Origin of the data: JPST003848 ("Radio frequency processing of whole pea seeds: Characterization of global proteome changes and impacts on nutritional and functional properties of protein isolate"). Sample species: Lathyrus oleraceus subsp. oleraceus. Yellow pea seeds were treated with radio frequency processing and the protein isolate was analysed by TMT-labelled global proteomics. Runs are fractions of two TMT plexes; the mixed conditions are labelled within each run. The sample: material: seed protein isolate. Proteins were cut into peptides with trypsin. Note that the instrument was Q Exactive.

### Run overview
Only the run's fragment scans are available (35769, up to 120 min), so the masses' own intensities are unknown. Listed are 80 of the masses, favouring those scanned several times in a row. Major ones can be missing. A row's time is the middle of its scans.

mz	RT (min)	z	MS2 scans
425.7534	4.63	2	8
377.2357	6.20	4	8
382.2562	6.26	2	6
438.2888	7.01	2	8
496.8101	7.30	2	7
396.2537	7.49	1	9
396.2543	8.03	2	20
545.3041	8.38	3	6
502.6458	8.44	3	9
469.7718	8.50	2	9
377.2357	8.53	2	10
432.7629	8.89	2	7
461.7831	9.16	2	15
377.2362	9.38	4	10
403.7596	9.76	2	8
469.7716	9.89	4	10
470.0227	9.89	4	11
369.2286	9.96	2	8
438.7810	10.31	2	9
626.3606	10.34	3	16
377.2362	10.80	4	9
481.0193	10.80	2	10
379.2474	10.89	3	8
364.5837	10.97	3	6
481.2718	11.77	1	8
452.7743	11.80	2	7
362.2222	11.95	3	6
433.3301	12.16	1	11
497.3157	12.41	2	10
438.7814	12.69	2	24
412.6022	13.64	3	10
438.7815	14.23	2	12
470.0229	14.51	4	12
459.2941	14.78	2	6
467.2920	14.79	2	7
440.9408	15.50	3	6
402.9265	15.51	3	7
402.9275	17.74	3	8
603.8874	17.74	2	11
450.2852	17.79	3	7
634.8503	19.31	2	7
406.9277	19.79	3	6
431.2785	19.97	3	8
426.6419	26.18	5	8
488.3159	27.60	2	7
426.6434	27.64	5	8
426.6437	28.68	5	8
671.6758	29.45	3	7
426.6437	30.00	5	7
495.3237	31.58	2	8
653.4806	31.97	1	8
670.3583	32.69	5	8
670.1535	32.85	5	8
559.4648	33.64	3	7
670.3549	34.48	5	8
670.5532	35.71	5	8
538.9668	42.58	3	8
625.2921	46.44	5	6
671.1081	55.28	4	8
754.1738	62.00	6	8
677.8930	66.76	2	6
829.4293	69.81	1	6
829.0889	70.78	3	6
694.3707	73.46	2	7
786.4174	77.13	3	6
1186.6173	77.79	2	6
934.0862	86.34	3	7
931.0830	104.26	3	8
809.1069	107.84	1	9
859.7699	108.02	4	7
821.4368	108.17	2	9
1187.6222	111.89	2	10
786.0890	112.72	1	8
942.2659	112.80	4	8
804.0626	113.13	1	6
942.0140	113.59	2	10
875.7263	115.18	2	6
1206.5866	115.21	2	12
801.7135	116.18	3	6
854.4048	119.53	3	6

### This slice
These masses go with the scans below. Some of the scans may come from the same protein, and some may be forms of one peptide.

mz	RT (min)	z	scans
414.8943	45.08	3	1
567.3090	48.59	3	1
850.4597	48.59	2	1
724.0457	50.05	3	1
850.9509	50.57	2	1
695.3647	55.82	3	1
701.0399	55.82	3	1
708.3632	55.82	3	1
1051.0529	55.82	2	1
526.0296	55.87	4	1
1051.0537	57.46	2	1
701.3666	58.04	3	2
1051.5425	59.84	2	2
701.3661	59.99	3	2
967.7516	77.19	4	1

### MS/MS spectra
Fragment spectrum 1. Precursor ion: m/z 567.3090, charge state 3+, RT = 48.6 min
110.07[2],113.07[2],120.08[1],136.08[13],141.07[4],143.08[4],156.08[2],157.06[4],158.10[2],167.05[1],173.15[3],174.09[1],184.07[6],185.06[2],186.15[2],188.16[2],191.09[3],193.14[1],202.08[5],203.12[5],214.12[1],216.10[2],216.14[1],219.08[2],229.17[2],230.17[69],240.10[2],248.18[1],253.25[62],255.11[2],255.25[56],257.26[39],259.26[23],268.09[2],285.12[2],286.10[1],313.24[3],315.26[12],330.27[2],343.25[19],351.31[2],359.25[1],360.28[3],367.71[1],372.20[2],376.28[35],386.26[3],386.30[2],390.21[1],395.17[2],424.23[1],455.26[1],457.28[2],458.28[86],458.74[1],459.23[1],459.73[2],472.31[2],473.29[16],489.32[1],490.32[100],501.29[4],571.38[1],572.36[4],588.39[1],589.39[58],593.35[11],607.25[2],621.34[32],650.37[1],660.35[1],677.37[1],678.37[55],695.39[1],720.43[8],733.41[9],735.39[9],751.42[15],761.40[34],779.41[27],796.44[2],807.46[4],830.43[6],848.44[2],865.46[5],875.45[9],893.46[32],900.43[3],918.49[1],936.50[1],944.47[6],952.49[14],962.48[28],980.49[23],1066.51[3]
Ranked matches:
  (tmt)-IDYGTNSMVNK(tmt) 0.99
Fragment matches:
immonium Y 136.08
int. NS-CO 174.09
int. NS-H2O 184.07
int. SM-CO 191.09
int. NS 202.08
int. VN 214.12
int. TN 216.10
int. SM 219.08
tag ion 230.17
a1 315.26
b1 343.25
y1-NH3 359.25
y1 376.28
b2 458.28
y2-H2O 472.31
y2-NH3 473.29
y2 490.32
y3-H2O 571.38
y3-NH3 572.36
y3 589.39
a3 593.35
b3 621.34
a4 650.37
b4-H2O 660.35
b4 678.37
y4 720.43
a5 751.42
b5-H2O 761.40
b5 779.41
y5 807.46
a6 865.46
b6-H2O 875.45
b6 893.46
a7 952.49
b7-H2O 962.48
b7 980.49

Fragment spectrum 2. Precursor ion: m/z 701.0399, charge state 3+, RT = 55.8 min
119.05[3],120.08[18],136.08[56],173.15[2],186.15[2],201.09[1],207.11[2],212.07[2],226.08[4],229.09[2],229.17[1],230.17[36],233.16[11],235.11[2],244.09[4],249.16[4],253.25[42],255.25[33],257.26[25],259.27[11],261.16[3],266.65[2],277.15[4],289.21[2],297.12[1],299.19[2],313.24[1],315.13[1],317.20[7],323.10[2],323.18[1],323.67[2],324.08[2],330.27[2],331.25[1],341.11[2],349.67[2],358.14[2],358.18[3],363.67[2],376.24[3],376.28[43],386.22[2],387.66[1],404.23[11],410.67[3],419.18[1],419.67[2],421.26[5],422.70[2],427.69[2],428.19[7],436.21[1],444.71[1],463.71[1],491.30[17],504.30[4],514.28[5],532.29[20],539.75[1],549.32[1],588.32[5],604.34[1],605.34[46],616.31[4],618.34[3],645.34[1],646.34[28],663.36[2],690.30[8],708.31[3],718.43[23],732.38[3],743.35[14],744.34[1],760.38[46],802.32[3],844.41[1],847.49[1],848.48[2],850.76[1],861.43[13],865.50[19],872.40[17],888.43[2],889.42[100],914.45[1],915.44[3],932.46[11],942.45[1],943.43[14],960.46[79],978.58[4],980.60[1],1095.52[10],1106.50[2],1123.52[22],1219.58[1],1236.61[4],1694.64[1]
Ranked matches:
  (tmt)-SSQNNEAYLFINDK(tmt) 0.99
Fragment matches:
immonium F 120.08
immonium Y 136.08
int. EA 201.09
int. AY-CO 207.11
int. NE-H2O 226.08
int. NN 229.09
tag ion 230.17
int. LF-CO 233.16
int. AY 235.11
int. NE 244.09
int. YL-CO 249.16
int. LF 261.16
int. YL 277.15
a1 289.21
int. NEA-H2O 297.12
int. NEA 315.13
b1 317.20
int. NNE 358.14
a2 376.24
y1 376.28
b2-H2O 386.22
b2 404.23
y2 491.30
a3 504.30
b3-H2O 514.28
b3 532.29
y3-NH3 588.32
y3 605.34
a4 618.34
b4 646.34
y4 718.43
a5 732.38
b5-NH3 743.35
b5 760.38
y5-H2O 847.49
y5-NH3 848.48
a6 861.43
y5 865.50
b6-NH3 872.40
b6 889.42
a7 932.46
b7-H2O 942.45
b7-NH3 943.43
b7 960.46
y6 978.58
a8 1095.52
b8-NH3 1106.50
b8 1123.52
b9-NH3 1219.58
b9 1236.61

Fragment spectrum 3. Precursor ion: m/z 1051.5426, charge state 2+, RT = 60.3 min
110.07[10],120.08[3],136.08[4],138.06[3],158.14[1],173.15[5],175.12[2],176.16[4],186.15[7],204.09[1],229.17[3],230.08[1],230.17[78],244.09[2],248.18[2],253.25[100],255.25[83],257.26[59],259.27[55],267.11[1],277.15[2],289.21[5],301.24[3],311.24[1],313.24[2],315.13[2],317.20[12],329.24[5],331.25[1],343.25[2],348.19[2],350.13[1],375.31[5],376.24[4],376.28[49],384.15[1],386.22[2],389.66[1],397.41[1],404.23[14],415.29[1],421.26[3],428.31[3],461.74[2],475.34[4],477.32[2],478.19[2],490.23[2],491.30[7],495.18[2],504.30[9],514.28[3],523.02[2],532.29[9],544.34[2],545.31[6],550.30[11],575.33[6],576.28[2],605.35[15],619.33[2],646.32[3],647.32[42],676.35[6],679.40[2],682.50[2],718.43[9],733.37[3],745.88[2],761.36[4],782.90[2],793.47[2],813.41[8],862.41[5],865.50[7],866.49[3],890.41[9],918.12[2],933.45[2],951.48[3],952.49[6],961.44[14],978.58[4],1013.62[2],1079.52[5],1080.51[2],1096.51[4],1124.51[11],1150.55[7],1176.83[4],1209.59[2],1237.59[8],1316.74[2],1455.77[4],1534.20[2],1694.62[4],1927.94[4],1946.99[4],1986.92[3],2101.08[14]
Against scan 2, the neutral mass is about 0.97 Da heavier. Shared peaks include scan 2's b2, b3, y1, y2, y3, y4, y5 and y6. Moved by the same mass: that scan's b4 to 647.32, b5 to 761.36, b6 to 890.41, b7 to 961.44, b8 to 1124.51.
Ranked matches:
  (tmt)-SSQN(deam)NEAYLFINDK(tmt) 0.99
Fragment matches:
immonium F 120.08
immonium Y 136.08
tag ion 230.17
a1 289.21
int. NEA 315.13
b1 317.20
int. AYL 348.19
a2 376.24
y1 376.28
b2-H2O 386.22
b2 404.23
int. NEAY 478.19
int. FIND 490.23
y2 491.30
a3 504.30
b3-H2O 514.28
b3 532.29
y3 605.35
a4 619.33
b4 647.32
y4 718.43
a5 733.37
b5 761.36
a6 862.41
y5 865.50
b6 890.41
a7 933.45
b7 961.44
y6 978.58
a8 1096.51
b8 1124.51
a9 1209.59
b9 1237.59
y10 1455.77

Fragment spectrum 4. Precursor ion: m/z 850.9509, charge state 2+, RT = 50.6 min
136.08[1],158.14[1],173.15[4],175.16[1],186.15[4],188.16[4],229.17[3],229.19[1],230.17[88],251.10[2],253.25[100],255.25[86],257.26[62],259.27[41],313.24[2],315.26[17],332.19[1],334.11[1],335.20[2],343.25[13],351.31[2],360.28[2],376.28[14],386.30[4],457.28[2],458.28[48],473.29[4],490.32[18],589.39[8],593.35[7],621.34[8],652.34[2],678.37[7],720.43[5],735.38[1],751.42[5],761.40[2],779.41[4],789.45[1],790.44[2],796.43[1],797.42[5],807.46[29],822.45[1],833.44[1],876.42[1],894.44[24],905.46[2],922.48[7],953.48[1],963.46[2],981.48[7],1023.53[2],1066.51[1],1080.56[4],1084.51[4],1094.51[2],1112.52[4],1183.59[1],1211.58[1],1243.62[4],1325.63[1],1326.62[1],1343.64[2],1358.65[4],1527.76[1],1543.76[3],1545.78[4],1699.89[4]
Compared with scan 1, this peptide measures about 0.98 Da heavier. Shared peaks include that scan's b3, b4, b5, y1, y2, y3, y4 and y5. Moved by the same mass: that scan's b6 to 894.44, b7 to 981.48.
Ranked matches:
  (tmt)-IDYGTN(deam)SMVNK(tmt) 0.99
Fragment matches:
immonium Y 136.08
tag ion 230.17
a1 315.26
int. N(deam)SM 334.11
b1 343.25
y1 376.28
b2 458.28
y2-NH3 473.29
y2 490.32
y3 589.39
a3 593.35
b3 621.34
b4 678.37
y4 720.43
a5 751.42
b5-H2O 761.40
b5 779.41
y5-H2O 789.45
y5-NH3 790.44
y5 807.46
b6 894.44
y6-NH3 905.46
y6 922.48
a7 953.48
b7-H2O 963.46
b7 981.48
y7 1023.53
y8 1080.56
a8 1084.51
b8-H2O 1094.51
b8 1112.52
a9 1183.59
b9 1211.58
y9 1243.62
b10 1325.63
y10 1358.65

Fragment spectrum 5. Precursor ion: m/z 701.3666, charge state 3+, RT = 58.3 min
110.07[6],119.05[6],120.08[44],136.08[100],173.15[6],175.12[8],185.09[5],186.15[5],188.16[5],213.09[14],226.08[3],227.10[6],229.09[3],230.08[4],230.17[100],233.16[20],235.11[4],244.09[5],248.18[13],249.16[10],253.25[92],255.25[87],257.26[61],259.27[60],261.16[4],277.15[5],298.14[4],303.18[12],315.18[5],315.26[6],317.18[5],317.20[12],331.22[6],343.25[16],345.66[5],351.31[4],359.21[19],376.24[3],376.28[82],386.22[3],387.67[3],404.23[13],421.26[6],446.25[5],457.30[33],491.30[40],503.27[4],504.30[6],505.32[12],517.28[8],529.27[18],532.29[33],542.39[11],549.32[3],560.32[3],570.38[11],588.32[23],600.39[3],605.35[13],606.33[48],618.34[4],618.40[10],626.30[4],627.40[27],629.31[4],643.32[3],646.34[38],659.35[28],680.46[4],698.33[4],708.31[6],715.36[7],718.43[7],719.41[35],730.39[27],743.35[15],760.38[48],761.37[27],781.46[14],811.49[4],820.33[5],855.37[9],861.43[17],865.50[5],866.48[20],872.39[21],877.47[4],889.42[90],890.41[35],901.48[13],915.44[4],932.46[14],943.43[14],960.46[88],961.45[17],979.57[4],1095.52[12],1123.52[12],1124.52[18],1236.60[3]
The same neutral mass as scan 3, in a different charge state, but 2 min earlier. A modification may sit on another residue here, which would move the fragments between the two sites. Recurring here: scan 3's b1, b2, b3, y1 and y2.
Ranked matches:
  (tmt)-SSQNNEAYLFIN(deam)DK(tmt) 0.95
Fragment matches:
immonium F 120.08
immonium Y 136.08
int. NE-H2O 226.08
int. NN 229.09
tag ion 230.17
int. LF-CO 233.16
int. AY 235.11
int. NE 244.09
int. YL-CO 249.16
int. LF 261.16
int. YL 277.15
b1 317.20
a2 376.24
y1 376.28
b2-H2O 386.22
b2 404.23
y2 491.30
a3 504.30
b3 532.29
y3-H2O 588.32
y3 606.33
a4 618.34
b4-NH3 629.31
b4 646.34
y4 719.41
b5-NH3 743.35
b5 760.38
a6 861.43
y5 866.48
b6-NH3 872.39
b6 889.42
a7 932.46
b7-NH3 943.43
b7 960.46
y6 979.57
b8 1123.52
b9 1236.60

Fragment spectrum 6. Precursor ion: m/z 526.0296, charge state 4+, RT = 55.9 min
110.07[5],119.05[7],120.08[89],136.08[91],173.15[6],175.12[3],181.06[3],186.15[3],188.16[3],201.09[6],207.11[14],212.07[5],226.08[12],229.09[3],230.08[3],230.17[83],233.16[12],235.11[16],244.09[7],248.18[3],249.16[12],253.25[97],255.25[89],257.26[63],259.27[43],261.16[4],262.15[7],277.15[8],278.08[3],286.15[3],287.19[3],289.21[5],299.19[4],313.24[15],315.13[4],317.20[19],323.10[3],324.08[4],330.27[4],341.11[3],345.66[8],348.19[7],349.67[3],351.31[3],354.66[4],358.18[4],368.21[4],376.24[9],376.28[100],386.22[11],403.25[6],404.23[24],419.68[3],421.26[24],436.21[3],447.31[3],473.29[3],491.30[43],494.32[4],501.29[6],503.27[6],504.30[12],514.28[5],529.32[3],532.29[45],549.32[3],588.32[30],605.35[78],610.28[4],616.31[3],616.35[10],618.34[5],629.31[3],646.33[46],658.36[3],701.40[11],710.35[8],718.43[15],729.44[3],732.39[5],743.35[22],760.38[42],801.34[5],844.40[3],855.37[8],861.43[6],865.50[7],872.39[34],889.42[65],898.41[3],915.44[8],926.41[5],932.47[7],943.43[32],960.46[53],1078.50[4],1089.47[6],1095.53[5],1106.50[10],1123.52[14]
Same neutral mass as scan 2, in a different charge state and at about the same time. Recurring here: that scan's b6, b7, b8, y1, y2, y3, y4 and y5.
Ranked matches:
  (tmt)-SSQNNEAYLFINDK(tmt) 0.99
Fragment matches:
immonium F 120.08
immonium Y 136.08
int. EA 201.09
int. AY-CO 207.11
int. NE-H2O 226.08
int. NN 229.09
int. ND 230.08
tag ion 230.17
int. LF-CO 233.16
int. AY 235.11
int. NE 244.09
int. YL-CO 249.16
int. LF 261.16
int. YL 277.15
a1 289.21
int. NEA 315.13
b1 317.20
int. AYL 348.19
a2 376.24
y1 376.28
b2-H2O 386.22
b2 404.23
y2-H2O 473.29
y2 491.30
a3 504.30
b3-H2O 514.28
b3 532.29
y3-NH3 588.32
y3 605.35
a4 618.34
b4-NH3 629.31
b4 646.33
y4-NH3 701.40
y4 718.43
a5 732.39
b5-NH3 743.35
b5 760.38
a6 861.43
y5 865.50
b6-NH3 872.39
b6 889.42
a7 932.47
b7-NH3 943.43
b7 960.46
a8 1095.53
b8-NH3 1106.50
b8 1123.52

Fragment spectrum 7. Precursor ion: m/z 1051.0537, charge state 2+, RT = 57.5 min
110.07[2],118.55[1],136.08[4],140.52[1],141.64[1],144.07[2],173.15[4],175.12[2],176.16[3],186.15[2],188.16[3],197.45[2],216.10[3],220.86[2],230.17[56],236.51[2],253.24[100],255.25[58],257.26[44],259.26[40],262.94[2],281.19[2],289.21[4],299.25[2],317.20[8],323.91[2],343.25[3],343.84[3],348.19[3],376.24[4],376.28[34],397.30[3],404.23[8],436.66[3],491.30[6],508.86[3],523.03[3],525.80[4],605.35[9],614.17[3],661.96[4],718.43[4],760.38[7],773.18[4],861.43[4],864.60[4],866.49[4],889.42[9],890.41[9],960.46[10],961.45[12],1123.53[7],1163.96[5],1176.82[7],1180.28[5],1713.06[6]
Same neutral mass as scan 6, at another charge, but 2 min later. The peaks in common include that scan's b5, b6, b7, b8, y1, y2, y3 and y4.
Ranked matches:
  (tmt)-SSQNNEAYLFINDK(tmt) 0.99
Fragment matches:
immonium Y 136.08
tag ion 230.17
a1 289.21
b1 317.20
int. AYL 348.19
a2 376.24
y1 376.28
b2 404.23
y2 491.30
y3 605.35
y4 718.43
b5 760.38
a6 861.43
b6 889.42
b7 960.46
b8 1123.53

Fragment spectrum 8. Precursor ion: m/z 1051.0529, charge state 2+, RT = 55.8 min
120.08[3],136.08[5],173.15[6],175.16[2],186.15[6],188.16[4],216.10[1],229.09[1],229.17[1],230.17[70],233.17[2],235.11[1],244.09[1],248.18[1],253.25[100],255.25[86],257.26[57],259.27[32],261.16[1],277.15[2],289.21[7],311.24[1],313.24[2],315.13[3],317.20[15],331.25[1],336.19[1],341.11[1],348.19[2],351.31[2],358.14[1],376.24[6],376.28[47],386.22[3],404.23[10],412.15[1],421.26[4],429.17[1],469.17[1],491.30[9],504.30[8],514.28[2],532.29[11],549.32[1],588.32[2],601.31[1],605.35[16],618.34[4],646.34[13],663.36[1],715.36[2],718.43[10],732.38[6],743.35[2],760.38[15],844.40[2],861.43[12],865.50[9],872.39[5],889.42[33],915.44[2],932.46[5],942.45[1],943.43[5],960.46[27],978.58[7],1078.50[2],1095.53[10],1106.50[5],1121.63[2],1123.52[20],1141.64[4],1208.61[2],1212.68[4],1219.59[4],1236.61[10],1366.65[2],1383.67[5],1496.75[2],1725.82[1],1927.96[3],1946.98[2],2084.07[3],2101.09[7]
The same precursor as scan 7, but 2 min earlier. The peaks in common include that scan's b5, b6, b7, b8, y1, y2, y3 and y4.
Ranked matches:
  (tmt)-SSQNNEAYLFINDK(tmt) 0.99
Fragment matches:
immonium F 120.08
immonium Y 136.08
int. SQ 216.10
int. NN 229.09
tag ion 230.17
int. LF-CO 233.17
int. AY 235.11
int. NE 244.09
int. LF 261.16
int. YL 277.15
a1 289.21
int. NEA 315.13
b1 317.20
int. AYL 348.19
int. NNE 358.14
a2 376.24
y1 376.28
b2-H2O 386.22
b2 404.23
int. NNEA 429.17
y2 491.30
a3 504.30
b3-H2O 514.28
b3 532.29
y3-NH3 588.32
y3 605.35
a4 618.34
b4 646.34
y4 718.43
a5 732.38
b5-NH3 743.35
b5 760.38
a6 861.43
y5 865.50
b6-NH3 872.39
b6 889.42
a7 932.46
b7-H2O 942.45
b7-NH3 943.43
b7 960.46
y6 978.58
a8 1095.53
b8-NH3 1106.50
b8 1123.52
y7 1141.64
a9 1208.61
y8 1212.68
b9-NH3 1219.59
b9 1236.61
b10-NH3 1366.65
b10 1383.67
b11 1496.75
b13 1725.82
precursor 2101.09

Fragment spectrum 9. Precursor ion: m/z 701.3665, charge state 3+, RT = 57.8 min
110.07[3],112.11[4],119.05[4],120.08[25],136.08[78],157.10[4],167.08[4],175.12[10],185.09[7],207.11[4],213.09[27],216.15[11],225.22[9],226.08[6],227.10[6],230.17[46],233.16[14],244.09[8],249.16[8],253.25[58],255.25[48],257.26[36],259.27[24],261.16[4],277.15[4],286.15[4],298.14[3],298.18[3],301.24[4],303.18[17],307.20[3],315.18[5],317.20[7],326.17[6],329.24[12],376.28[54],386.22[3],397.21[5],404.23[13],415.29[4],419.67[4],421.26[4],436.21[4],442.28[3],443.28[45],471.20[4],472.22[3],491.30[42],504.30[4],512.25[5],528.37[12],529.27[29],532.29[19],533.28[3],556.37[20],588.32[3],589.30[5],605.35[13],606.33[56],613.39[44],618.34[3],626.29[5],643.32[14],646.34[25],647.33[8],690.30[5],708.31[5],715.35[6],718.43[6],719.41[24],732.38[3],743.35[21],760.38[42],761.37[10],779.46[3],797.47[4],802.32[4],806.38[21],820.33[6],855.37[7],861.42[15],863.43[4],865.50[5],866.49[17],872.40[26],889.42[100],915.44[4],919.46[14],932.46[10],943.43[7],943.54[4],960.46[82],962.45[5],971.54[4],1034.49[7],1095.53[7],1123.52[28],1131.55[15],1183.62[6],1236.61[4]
The same precursor as scan 5. Shared peaks include scan 5's b7, b8, b9, y1, y2, y3, y4 and y5.
Ranked matches:
  (tmt)-SSQNNEAYLFIN(deam)DK(tmt) 0.99
Fragment matches:
immonium F 120.08
immonium Y 136.08
int. NE-H2O 226.08
tag ion 230.17
int. LF-CO 233.16
int. NE 244.09
int. YL-CO 249.16
int. LF 261.16
int. YL 277.15
b1 317.20
y1 376.28
b2-H2O 386.22
b2 404.23
y2 491.30
a3 504.30
b3 532.29
y3-H2O 588.32
y3-NH3 589.30
y3 606.33
a4 618.34
b4 646.34
y4 719.41
a5 732.38
b5-NH3 743.35
b5 760.38
a6 861.42
y5 866.49
b6-NH3 872.40
b6 889.42
a7 932.46
b7-NH3 943.43
b7 960.46
a8 1095.53
b8 1123.52
b9 1236.61

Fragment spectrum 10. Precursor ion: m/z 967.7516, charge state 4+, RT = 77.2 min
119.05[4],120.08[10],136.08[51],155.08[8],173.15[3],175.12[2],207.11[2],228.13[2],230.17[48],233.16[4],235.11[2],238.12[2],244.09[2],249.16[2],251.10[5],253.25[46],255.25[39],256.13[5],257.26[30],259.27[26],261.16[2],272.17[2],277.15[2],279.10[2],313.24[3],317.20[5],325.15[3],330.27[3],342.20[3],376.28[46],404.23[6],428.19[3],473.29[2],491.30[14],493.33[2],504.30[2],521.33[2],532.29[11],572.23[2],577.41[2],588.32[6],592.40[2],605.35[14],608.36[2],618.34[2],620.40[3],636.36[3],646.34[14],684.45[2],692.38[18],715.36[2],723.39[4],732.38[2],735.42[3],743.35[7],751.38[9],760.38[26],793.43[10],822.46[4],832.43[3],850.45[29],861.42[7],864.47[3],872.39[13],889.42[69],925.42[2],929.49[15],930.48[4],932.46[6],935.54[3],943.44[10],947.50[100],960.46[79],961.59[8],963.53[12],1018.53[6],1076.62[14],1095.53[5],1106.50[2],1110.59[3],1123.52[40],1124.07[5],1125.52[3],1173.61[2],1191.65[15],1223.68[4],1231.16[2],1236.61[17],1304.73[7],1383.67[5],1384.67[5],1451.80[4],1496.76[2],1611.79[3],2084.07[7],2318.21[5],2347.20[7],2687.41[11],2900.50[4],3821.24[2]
Compared with scan 5, the neutral mass is about 1765.90 Da heavier. Recurring here: that scan's b4, b5, b6, b7, b8, b9, y1 and y2.
Ranked matches:
  (tmt)-SSQNNEAYLFIN(deam)DK(tmt)YVLLDYAPGTSNDK(tmt) 0.98
Fragment matches:
immonium F 120.08
immonium Y 136.08
int. PG 155.08
int. AY-CO 207.11
tag ion 230.17
int. LF-CO 233.16
int. AY 235.11
int. PGT-H2O 238.12
int. NE 244.09
int. YL-CO 249.16
int. DY-CO 251.10
int. PGT 256.13
int. LF 261.16
int. YL 277.15
int. DY 279.10
b1 317.20
int. LLD 342.20
y1 376.28
b2 404.23
y2-H2O 473.29
y2 491.30
int. K(tmt)Y-CO 493.33
a3 504.30
int. K(tmt)Y 521.33
b3 532.29
int. PGTSND 572.23
y3-NH3 588.32
y3 605.35
int. K(tmt)YV 620.40
int. DK(tmt)Y 636.36
b4 646.34
y4 692.38
a5 732.38
int. DK(tmt)YV 735.42
b5-NH3 743.35
int. N(deam)DK(tmt)Y 751.38
b5 760.38
y5 793.43
y6-H2O 832.43
y6 850.45
a6 861.42
b6-NH3 872.39
b6 889.42
y7-H2O 929.49
y7-NH3 930.48
a7 932.46
b7-NH3 943.44
y7 947.50
b7 960.46
y8 1018.53
a8 1095.53
b8-NH3 1106.50
b8 1123.52
b15++ 1124.07
b16++ 1173.61
b9 1236.61
b10 1383.67
b10 13C 1384.67
b11 1496.76
b12 1611.79
b14 2084.07
b19 2687.41

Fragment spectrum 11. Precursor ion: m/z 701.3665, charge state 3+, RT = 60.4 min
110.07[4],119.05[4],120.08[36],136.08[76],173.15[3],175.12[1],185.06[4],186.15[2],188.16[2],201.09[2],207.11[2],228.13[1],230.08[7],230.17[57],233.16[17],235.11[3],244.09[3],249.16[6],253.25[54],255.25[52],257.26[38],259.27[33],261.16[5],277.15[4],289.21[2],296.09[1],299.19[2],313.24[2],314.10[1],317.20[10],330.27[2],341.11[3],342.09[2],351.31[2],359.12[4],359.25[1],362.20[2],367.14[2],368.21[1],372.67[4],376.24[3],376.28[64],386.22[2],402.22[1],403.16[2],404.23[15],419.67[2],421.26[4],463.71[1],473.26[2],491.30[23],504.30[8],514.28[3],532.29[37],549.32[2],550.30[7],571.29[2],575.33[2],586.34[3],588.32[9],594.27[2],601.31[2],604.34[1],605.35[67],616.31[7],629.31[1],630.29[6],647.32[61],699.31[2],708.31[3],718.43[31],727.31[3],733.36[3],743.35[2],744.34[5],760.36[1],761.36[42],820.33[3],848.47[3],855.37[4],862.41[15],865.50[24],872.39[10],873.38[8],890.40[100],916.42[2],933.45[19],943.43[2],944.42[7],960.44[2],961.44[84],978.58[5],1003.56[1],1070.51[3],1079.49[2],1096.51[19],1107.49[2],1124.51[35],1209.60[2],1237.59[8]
The same precursor as scan 9, but 3 min later. A modification may sit on another residue here, which would move the fragments between the two sites. Shared peaks include that scan's b1, b2, b3, y1 and y2.
Ranked matches:
  (tmt)-SSQN(deam)NEAYLFINDK(tmt) 0.99
Fragment matches:
immonium F 120.08
immonium Y 136.08
int. EA 201.09
int. AY-CO 207.11
int. IN 228.13
int. N(deam)N 230.08
tag ion 230.17
int. LF-CO 233.16
int. AY 235.11
int. QN(deam) 244.09
int. YL-CO 249.16
int. LF 261.16
int. YL 277.15
a1 289.21
b1 317.20
int. N(deam)NE-H2O 341.11
int. N(deam)NE 359.12
y1-NH3 359.25
a2 376.24
y1 376.28
b2-H2O 386.22
b2 404.23
y2 491.30
a3 504.30
b3-H2O 514.28
b3 532.29
y3-NH3 588.32
y3 605.35
b4-H2O 629.31
b4-NH3 630.29
b4 647.32
y4 718.43
b5-H2O 743.35
b5-NH3 744.34
b5 761.36
y5-NH3 848.47
a6 862.41
y5 865.50
b6-H2O 872.39
b6-NH3 873.38
b6 890.40
a7 933.45
b7-H2O 943.43
b7 961.44
y6 978.58
a8 1096.51
b8-NH3 1107.49
b8 1124.51
a9 1209.60
b9 1237.59

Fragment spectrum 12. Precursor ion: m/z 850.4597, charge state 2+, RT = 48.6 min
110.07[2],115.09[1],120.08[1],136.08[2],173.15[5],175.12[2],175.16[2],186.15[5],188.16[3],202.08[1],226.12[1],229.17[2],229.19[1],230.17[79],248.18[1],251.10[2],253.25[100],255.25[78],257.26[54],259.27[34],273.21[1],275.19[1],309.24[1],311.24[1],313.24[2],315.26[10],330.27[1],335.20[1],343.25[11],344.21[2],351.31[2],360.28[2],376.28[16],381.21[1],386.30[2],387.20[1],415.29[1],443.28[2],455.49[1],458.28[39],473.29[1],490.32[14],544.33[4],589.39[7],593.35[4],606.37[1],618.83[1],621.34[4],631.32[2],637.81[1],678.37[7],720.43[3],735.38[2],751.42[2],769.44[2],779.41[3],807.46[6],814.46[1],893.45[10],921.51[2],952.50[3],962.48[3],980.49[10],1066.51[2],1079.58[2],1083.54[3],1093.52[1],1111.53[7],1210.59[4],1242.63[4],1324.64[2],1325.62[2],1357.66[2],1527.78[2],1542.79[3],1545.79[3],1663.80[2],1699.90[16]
The same neutral mass as scan 1, at another charge and at about the same time. The peaks in common include scan 1's b5, b6, b7, y1, y2, y3, y4 and y5.
Ranked matches:
  (tmt)-IDYGTNSMVNK(tmt) 0.99
Fragment matches:
immonium Y 136.08
tag ion 230.17
a1 315.26
b1 343.25
y1 376.28
b2 458.28
y2-NH3 473.29
y2 490.32
y3 589.39
a3 593.35
b3 621.34
b4 678.37
y4 720.43
a5 751.42
b5 779.41
y5 807.46
b6 893.45
a7 952.50
b7-H2O 962.48
b7 980.49
y8 1079.58
a8 1083.54
b8-H2O 1093.52
b8 1111.53
b9 1210.59
y9 1242.63
b10 1324.64
y10 1357.66
precursor 1699.90

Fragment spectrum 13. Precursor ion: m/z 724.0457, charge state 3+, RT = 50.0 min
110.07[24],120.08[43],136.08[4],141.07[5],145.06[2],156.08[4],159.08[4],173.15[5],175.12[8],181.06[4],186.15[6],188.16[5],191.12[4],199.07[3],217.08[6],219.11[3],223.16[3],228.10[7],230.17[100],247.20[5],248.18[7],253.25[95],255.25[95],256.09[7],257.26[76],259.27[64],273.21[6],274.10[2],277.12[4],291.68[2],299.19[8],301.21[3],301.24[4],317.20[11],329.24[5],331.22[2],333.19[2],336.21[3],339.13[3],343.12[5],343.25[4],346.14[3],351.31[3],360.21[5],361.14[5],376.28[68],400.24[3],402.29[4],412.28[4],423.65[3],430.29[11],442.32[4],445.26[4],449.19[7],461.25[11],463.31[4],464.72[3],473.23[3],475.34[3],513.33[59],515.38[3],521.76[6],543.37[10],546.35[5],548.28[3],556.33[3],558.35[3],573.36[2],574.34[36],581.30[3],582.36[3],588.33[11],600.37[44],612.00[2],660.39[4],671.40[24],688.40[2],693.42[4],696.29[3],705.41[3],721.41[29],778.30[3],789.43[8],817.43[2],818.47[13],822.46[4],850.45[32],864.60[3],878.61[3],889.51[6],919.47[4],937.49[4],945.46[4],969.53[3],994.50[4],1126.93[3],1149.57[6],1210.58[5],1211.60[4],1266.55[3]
Ranked matches:
  (tmt)-GTIFENGM(ox)DAAFASHK(tmt) 0.90
Fragment matches:
immonium H 110.07
immonium F 120.08
tag ion 230.17
y3-H2O++ 291.68
y4++ 336.21
y1 376.28
y6++ 445.26
y2 513.33
y3-H2O 582.36
y3 600.37
y4 671.40
y5 818.47
y6 889.51

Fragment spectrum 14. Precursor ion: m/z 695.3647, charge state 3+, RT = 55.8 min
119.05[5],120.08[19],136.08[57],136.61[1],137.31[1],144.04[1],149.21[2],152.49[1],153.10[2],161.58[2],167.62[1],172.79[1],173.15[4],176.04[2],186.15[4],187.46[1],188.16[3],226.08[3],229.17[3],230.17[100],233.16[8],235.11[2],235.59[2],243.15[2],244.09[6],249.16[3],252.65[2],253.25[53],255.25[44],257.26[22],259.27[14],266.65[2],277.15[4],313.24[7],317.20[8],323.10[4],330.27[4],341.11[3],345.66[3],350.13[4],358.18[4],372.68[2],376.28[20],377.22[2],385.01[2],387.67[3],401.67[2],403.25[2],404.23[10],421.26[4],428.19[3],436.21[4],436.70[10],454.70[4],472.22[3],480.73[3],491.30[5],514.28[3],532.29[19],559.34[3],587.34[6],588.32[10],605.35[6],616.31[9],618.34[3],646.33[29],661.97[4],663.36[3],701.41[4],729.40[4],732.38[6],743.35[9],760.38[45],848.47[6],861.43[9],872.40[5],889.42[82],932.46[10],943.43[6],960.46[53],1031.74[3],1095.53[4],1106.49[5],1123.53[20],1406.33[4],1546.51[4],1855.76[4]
Ranked matches: no reliable match

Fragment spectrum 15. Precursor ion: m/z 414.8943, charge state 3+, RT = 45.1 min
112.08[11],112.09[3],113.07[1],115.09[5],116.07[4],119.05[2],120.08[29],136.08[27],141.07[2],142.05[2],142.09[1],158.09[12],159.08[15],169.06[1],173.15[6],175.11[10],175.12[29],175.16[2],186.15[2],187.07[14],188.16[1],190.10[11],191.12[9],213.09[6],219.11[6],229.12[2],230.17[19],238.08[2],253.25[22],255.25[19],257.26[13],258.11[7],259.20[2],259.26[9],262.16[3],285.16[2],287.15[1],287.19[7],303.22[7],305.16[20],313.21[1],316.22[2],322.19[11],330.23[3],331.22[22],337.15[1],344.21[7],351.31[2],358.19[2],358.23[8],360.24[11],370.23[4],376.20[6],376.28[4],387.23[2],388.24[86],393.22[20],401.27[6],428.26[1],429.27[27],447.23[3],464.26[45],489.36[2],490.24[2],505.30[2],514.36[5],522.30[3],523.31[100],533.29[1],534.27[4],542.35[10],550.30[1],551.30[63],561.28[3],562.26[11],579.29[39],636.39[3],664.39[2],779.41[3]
Ranked matches:
  (tmt)-TGYIN(deam)AAFR 0.99
Fragment matches:
immonium R-NH3 112.09
immonium F 120.08
immonium Y 136.08
y1-NH3 158.09
int. N(deam)A-CO 159.08
y1 175.12
int. N(deam)A 187.07
int. AF-CO 191.12
int. AF 219.11
int. IN(deam) 229.12
tag ion 230.17
int. N(deam)AA 258.11
a1 303.22
y2-NH3 305.16
y2 322.19
b1 331.22
a2 360.24
b2-H2O 370.23
y3-NH3 376.20
b2 388.24
y3 393.22
y4-NH3 447.23
y4 464.26
a3 523.31
b3 551.30
y5-NH3 562.26
y5 579.29
a4 636.39
b4 664.39
b5 779.41

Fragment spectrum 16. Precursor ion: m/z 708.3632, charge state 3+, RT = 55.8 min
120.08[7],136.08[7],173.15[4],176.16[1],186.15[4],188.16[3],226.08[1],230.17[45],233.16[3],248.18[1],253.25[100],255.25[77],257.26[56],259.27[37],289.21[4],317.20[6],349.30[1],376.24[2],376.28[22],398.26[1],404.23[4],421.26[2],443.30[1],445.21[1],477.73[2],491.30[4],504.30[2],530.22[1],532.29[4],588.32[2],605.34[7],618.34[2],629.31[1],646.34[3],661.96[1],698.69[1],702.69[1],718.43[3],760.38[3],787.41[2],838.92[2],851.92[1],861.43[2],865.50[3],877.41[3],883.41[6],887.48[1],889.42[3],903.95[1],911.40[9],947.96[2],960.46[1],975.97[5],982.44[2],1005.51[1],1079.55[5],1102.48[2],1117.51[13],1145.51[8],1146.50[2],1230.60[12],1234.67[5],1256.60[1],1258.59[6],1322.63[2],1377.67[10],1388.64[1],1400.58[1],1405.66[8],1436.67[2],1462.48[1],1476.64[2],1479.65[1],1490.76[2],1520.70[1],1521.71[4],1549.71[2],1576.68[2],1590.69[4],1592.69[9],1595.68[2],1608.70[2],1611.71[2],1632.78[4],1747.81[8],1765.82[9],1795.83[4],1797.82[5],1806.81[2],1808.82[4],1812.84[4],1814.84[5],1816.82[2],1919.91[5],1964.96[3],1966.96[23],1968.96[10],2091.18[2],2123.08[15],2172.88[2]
Compared with scan 2, the neutral mass is about 21.97 Da heavier. Shared peaks include that scan's b3, b4, b5, y1, y2, y3, y4 and y5. Shifted by that mass: that scan's b6 to 911.40, b7 to 982.44, b8 to 1145.51, b9 to 1258.59.
Ranked matches:
  (tmt)-SSQNNEAYLFINDK(tmt) with a sodium ion in place of a proton (+21.982 Da); the site is not settled 0.90
Fragment matches:
immonium F 120.08
immonium Y 136.08
tag ion 230.17
a1 289.21
b1 317.20
a2 376.24
y1 376.28
b2 404.23
y2 491.30
a3 504.30
b3 532.29
y3-NH3 588.32
y3 605.34
a4 618.34
b4-NH3 629.31
b4 646.34
precursor-NH3+++ 702.69
y4 718.43
b5 760.38
y12-NH3++ 851.92
y5 865.50
a6 883.41
y13++ 903.95
b6 911.40
b7 982.44
a8 1117.51
b8 1145.51
a9 1230.60
b9 1258.59
a10 1377.67
b10 1405.66
b12 1632.78
b13 1747.81
precursor 2123.08

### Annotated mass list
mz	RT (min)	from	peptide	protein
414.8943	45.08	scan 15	(tmt)-TGYIN(deam)AAFR	Albumin-2 (P08688)
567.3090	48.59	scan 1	(tmt)-IDYGTNSMVNK(tmt)	a variant or close relative of Albumin-2 (P08688)
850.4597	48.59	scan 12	(tmt)-IDYGTNSMVNK(tmt)	a variant or close relative of Albumin-2 (P08688)
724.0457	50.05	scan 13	(tmt)-GTIFENGM(ox)DAAFASHK(tmt)	a variant or close relative of Albumin-2 (P08688)
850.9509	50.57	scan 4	(tmt)-IDYGTN(deam)SMVNK(tmt)	a variant or close relative of Albumin-2 (P08688)
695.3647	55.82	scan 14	unassigned	-
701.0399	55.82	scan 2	(tmt)-SSQNNEAYLFINDK(tmt)	Albumin-2 (P08688)
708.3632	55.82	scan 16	(tmt)-SSQNNEAYLFINDK(tmt) + a sodium ion in place of a proton (+21.982 Da) (site open)	Albumin-2 (P08688)
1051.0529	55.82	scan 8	(tmt)-SSQNNEAYLFINDK(tmt)	Albumin-2 (P08688)
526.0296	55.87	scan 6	(tmt)-SSQNNEAYLFINDK(tmt)	Albumin-2 (P08688)
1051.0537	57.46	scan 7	(tmt)-SSQNNEAYLFINDK(tmt)	Albumin-2 (P08688)
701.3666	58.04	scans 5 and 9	(tmt)-SSQNNEAYLFIN(deam)DK(tmt)	Albumin-2 (P08688)
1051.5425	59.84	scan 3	(tmt)-SSQN(deam)NEAYLFINDK(tmt)	Albumin-2 (P08688)
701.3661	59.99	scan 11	(tmt)-SSQN(deam)NEAYLFINDK(tmt)	Albumin-2 (P08688)
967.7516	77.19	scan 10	(tmt)-SSQNNEAYLFIN(deam)DK(tmt)YVLLDYAPGTSNDK(tmt)	Albumin-2 (P08688)

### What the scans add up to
- Scans 1, 2, 3, 4, 5, 6, 7, 8, 9, 10, 11, 12, 13, 15 and 16: 5 peptides of Albumin-2 (P08688) or of its close relatives.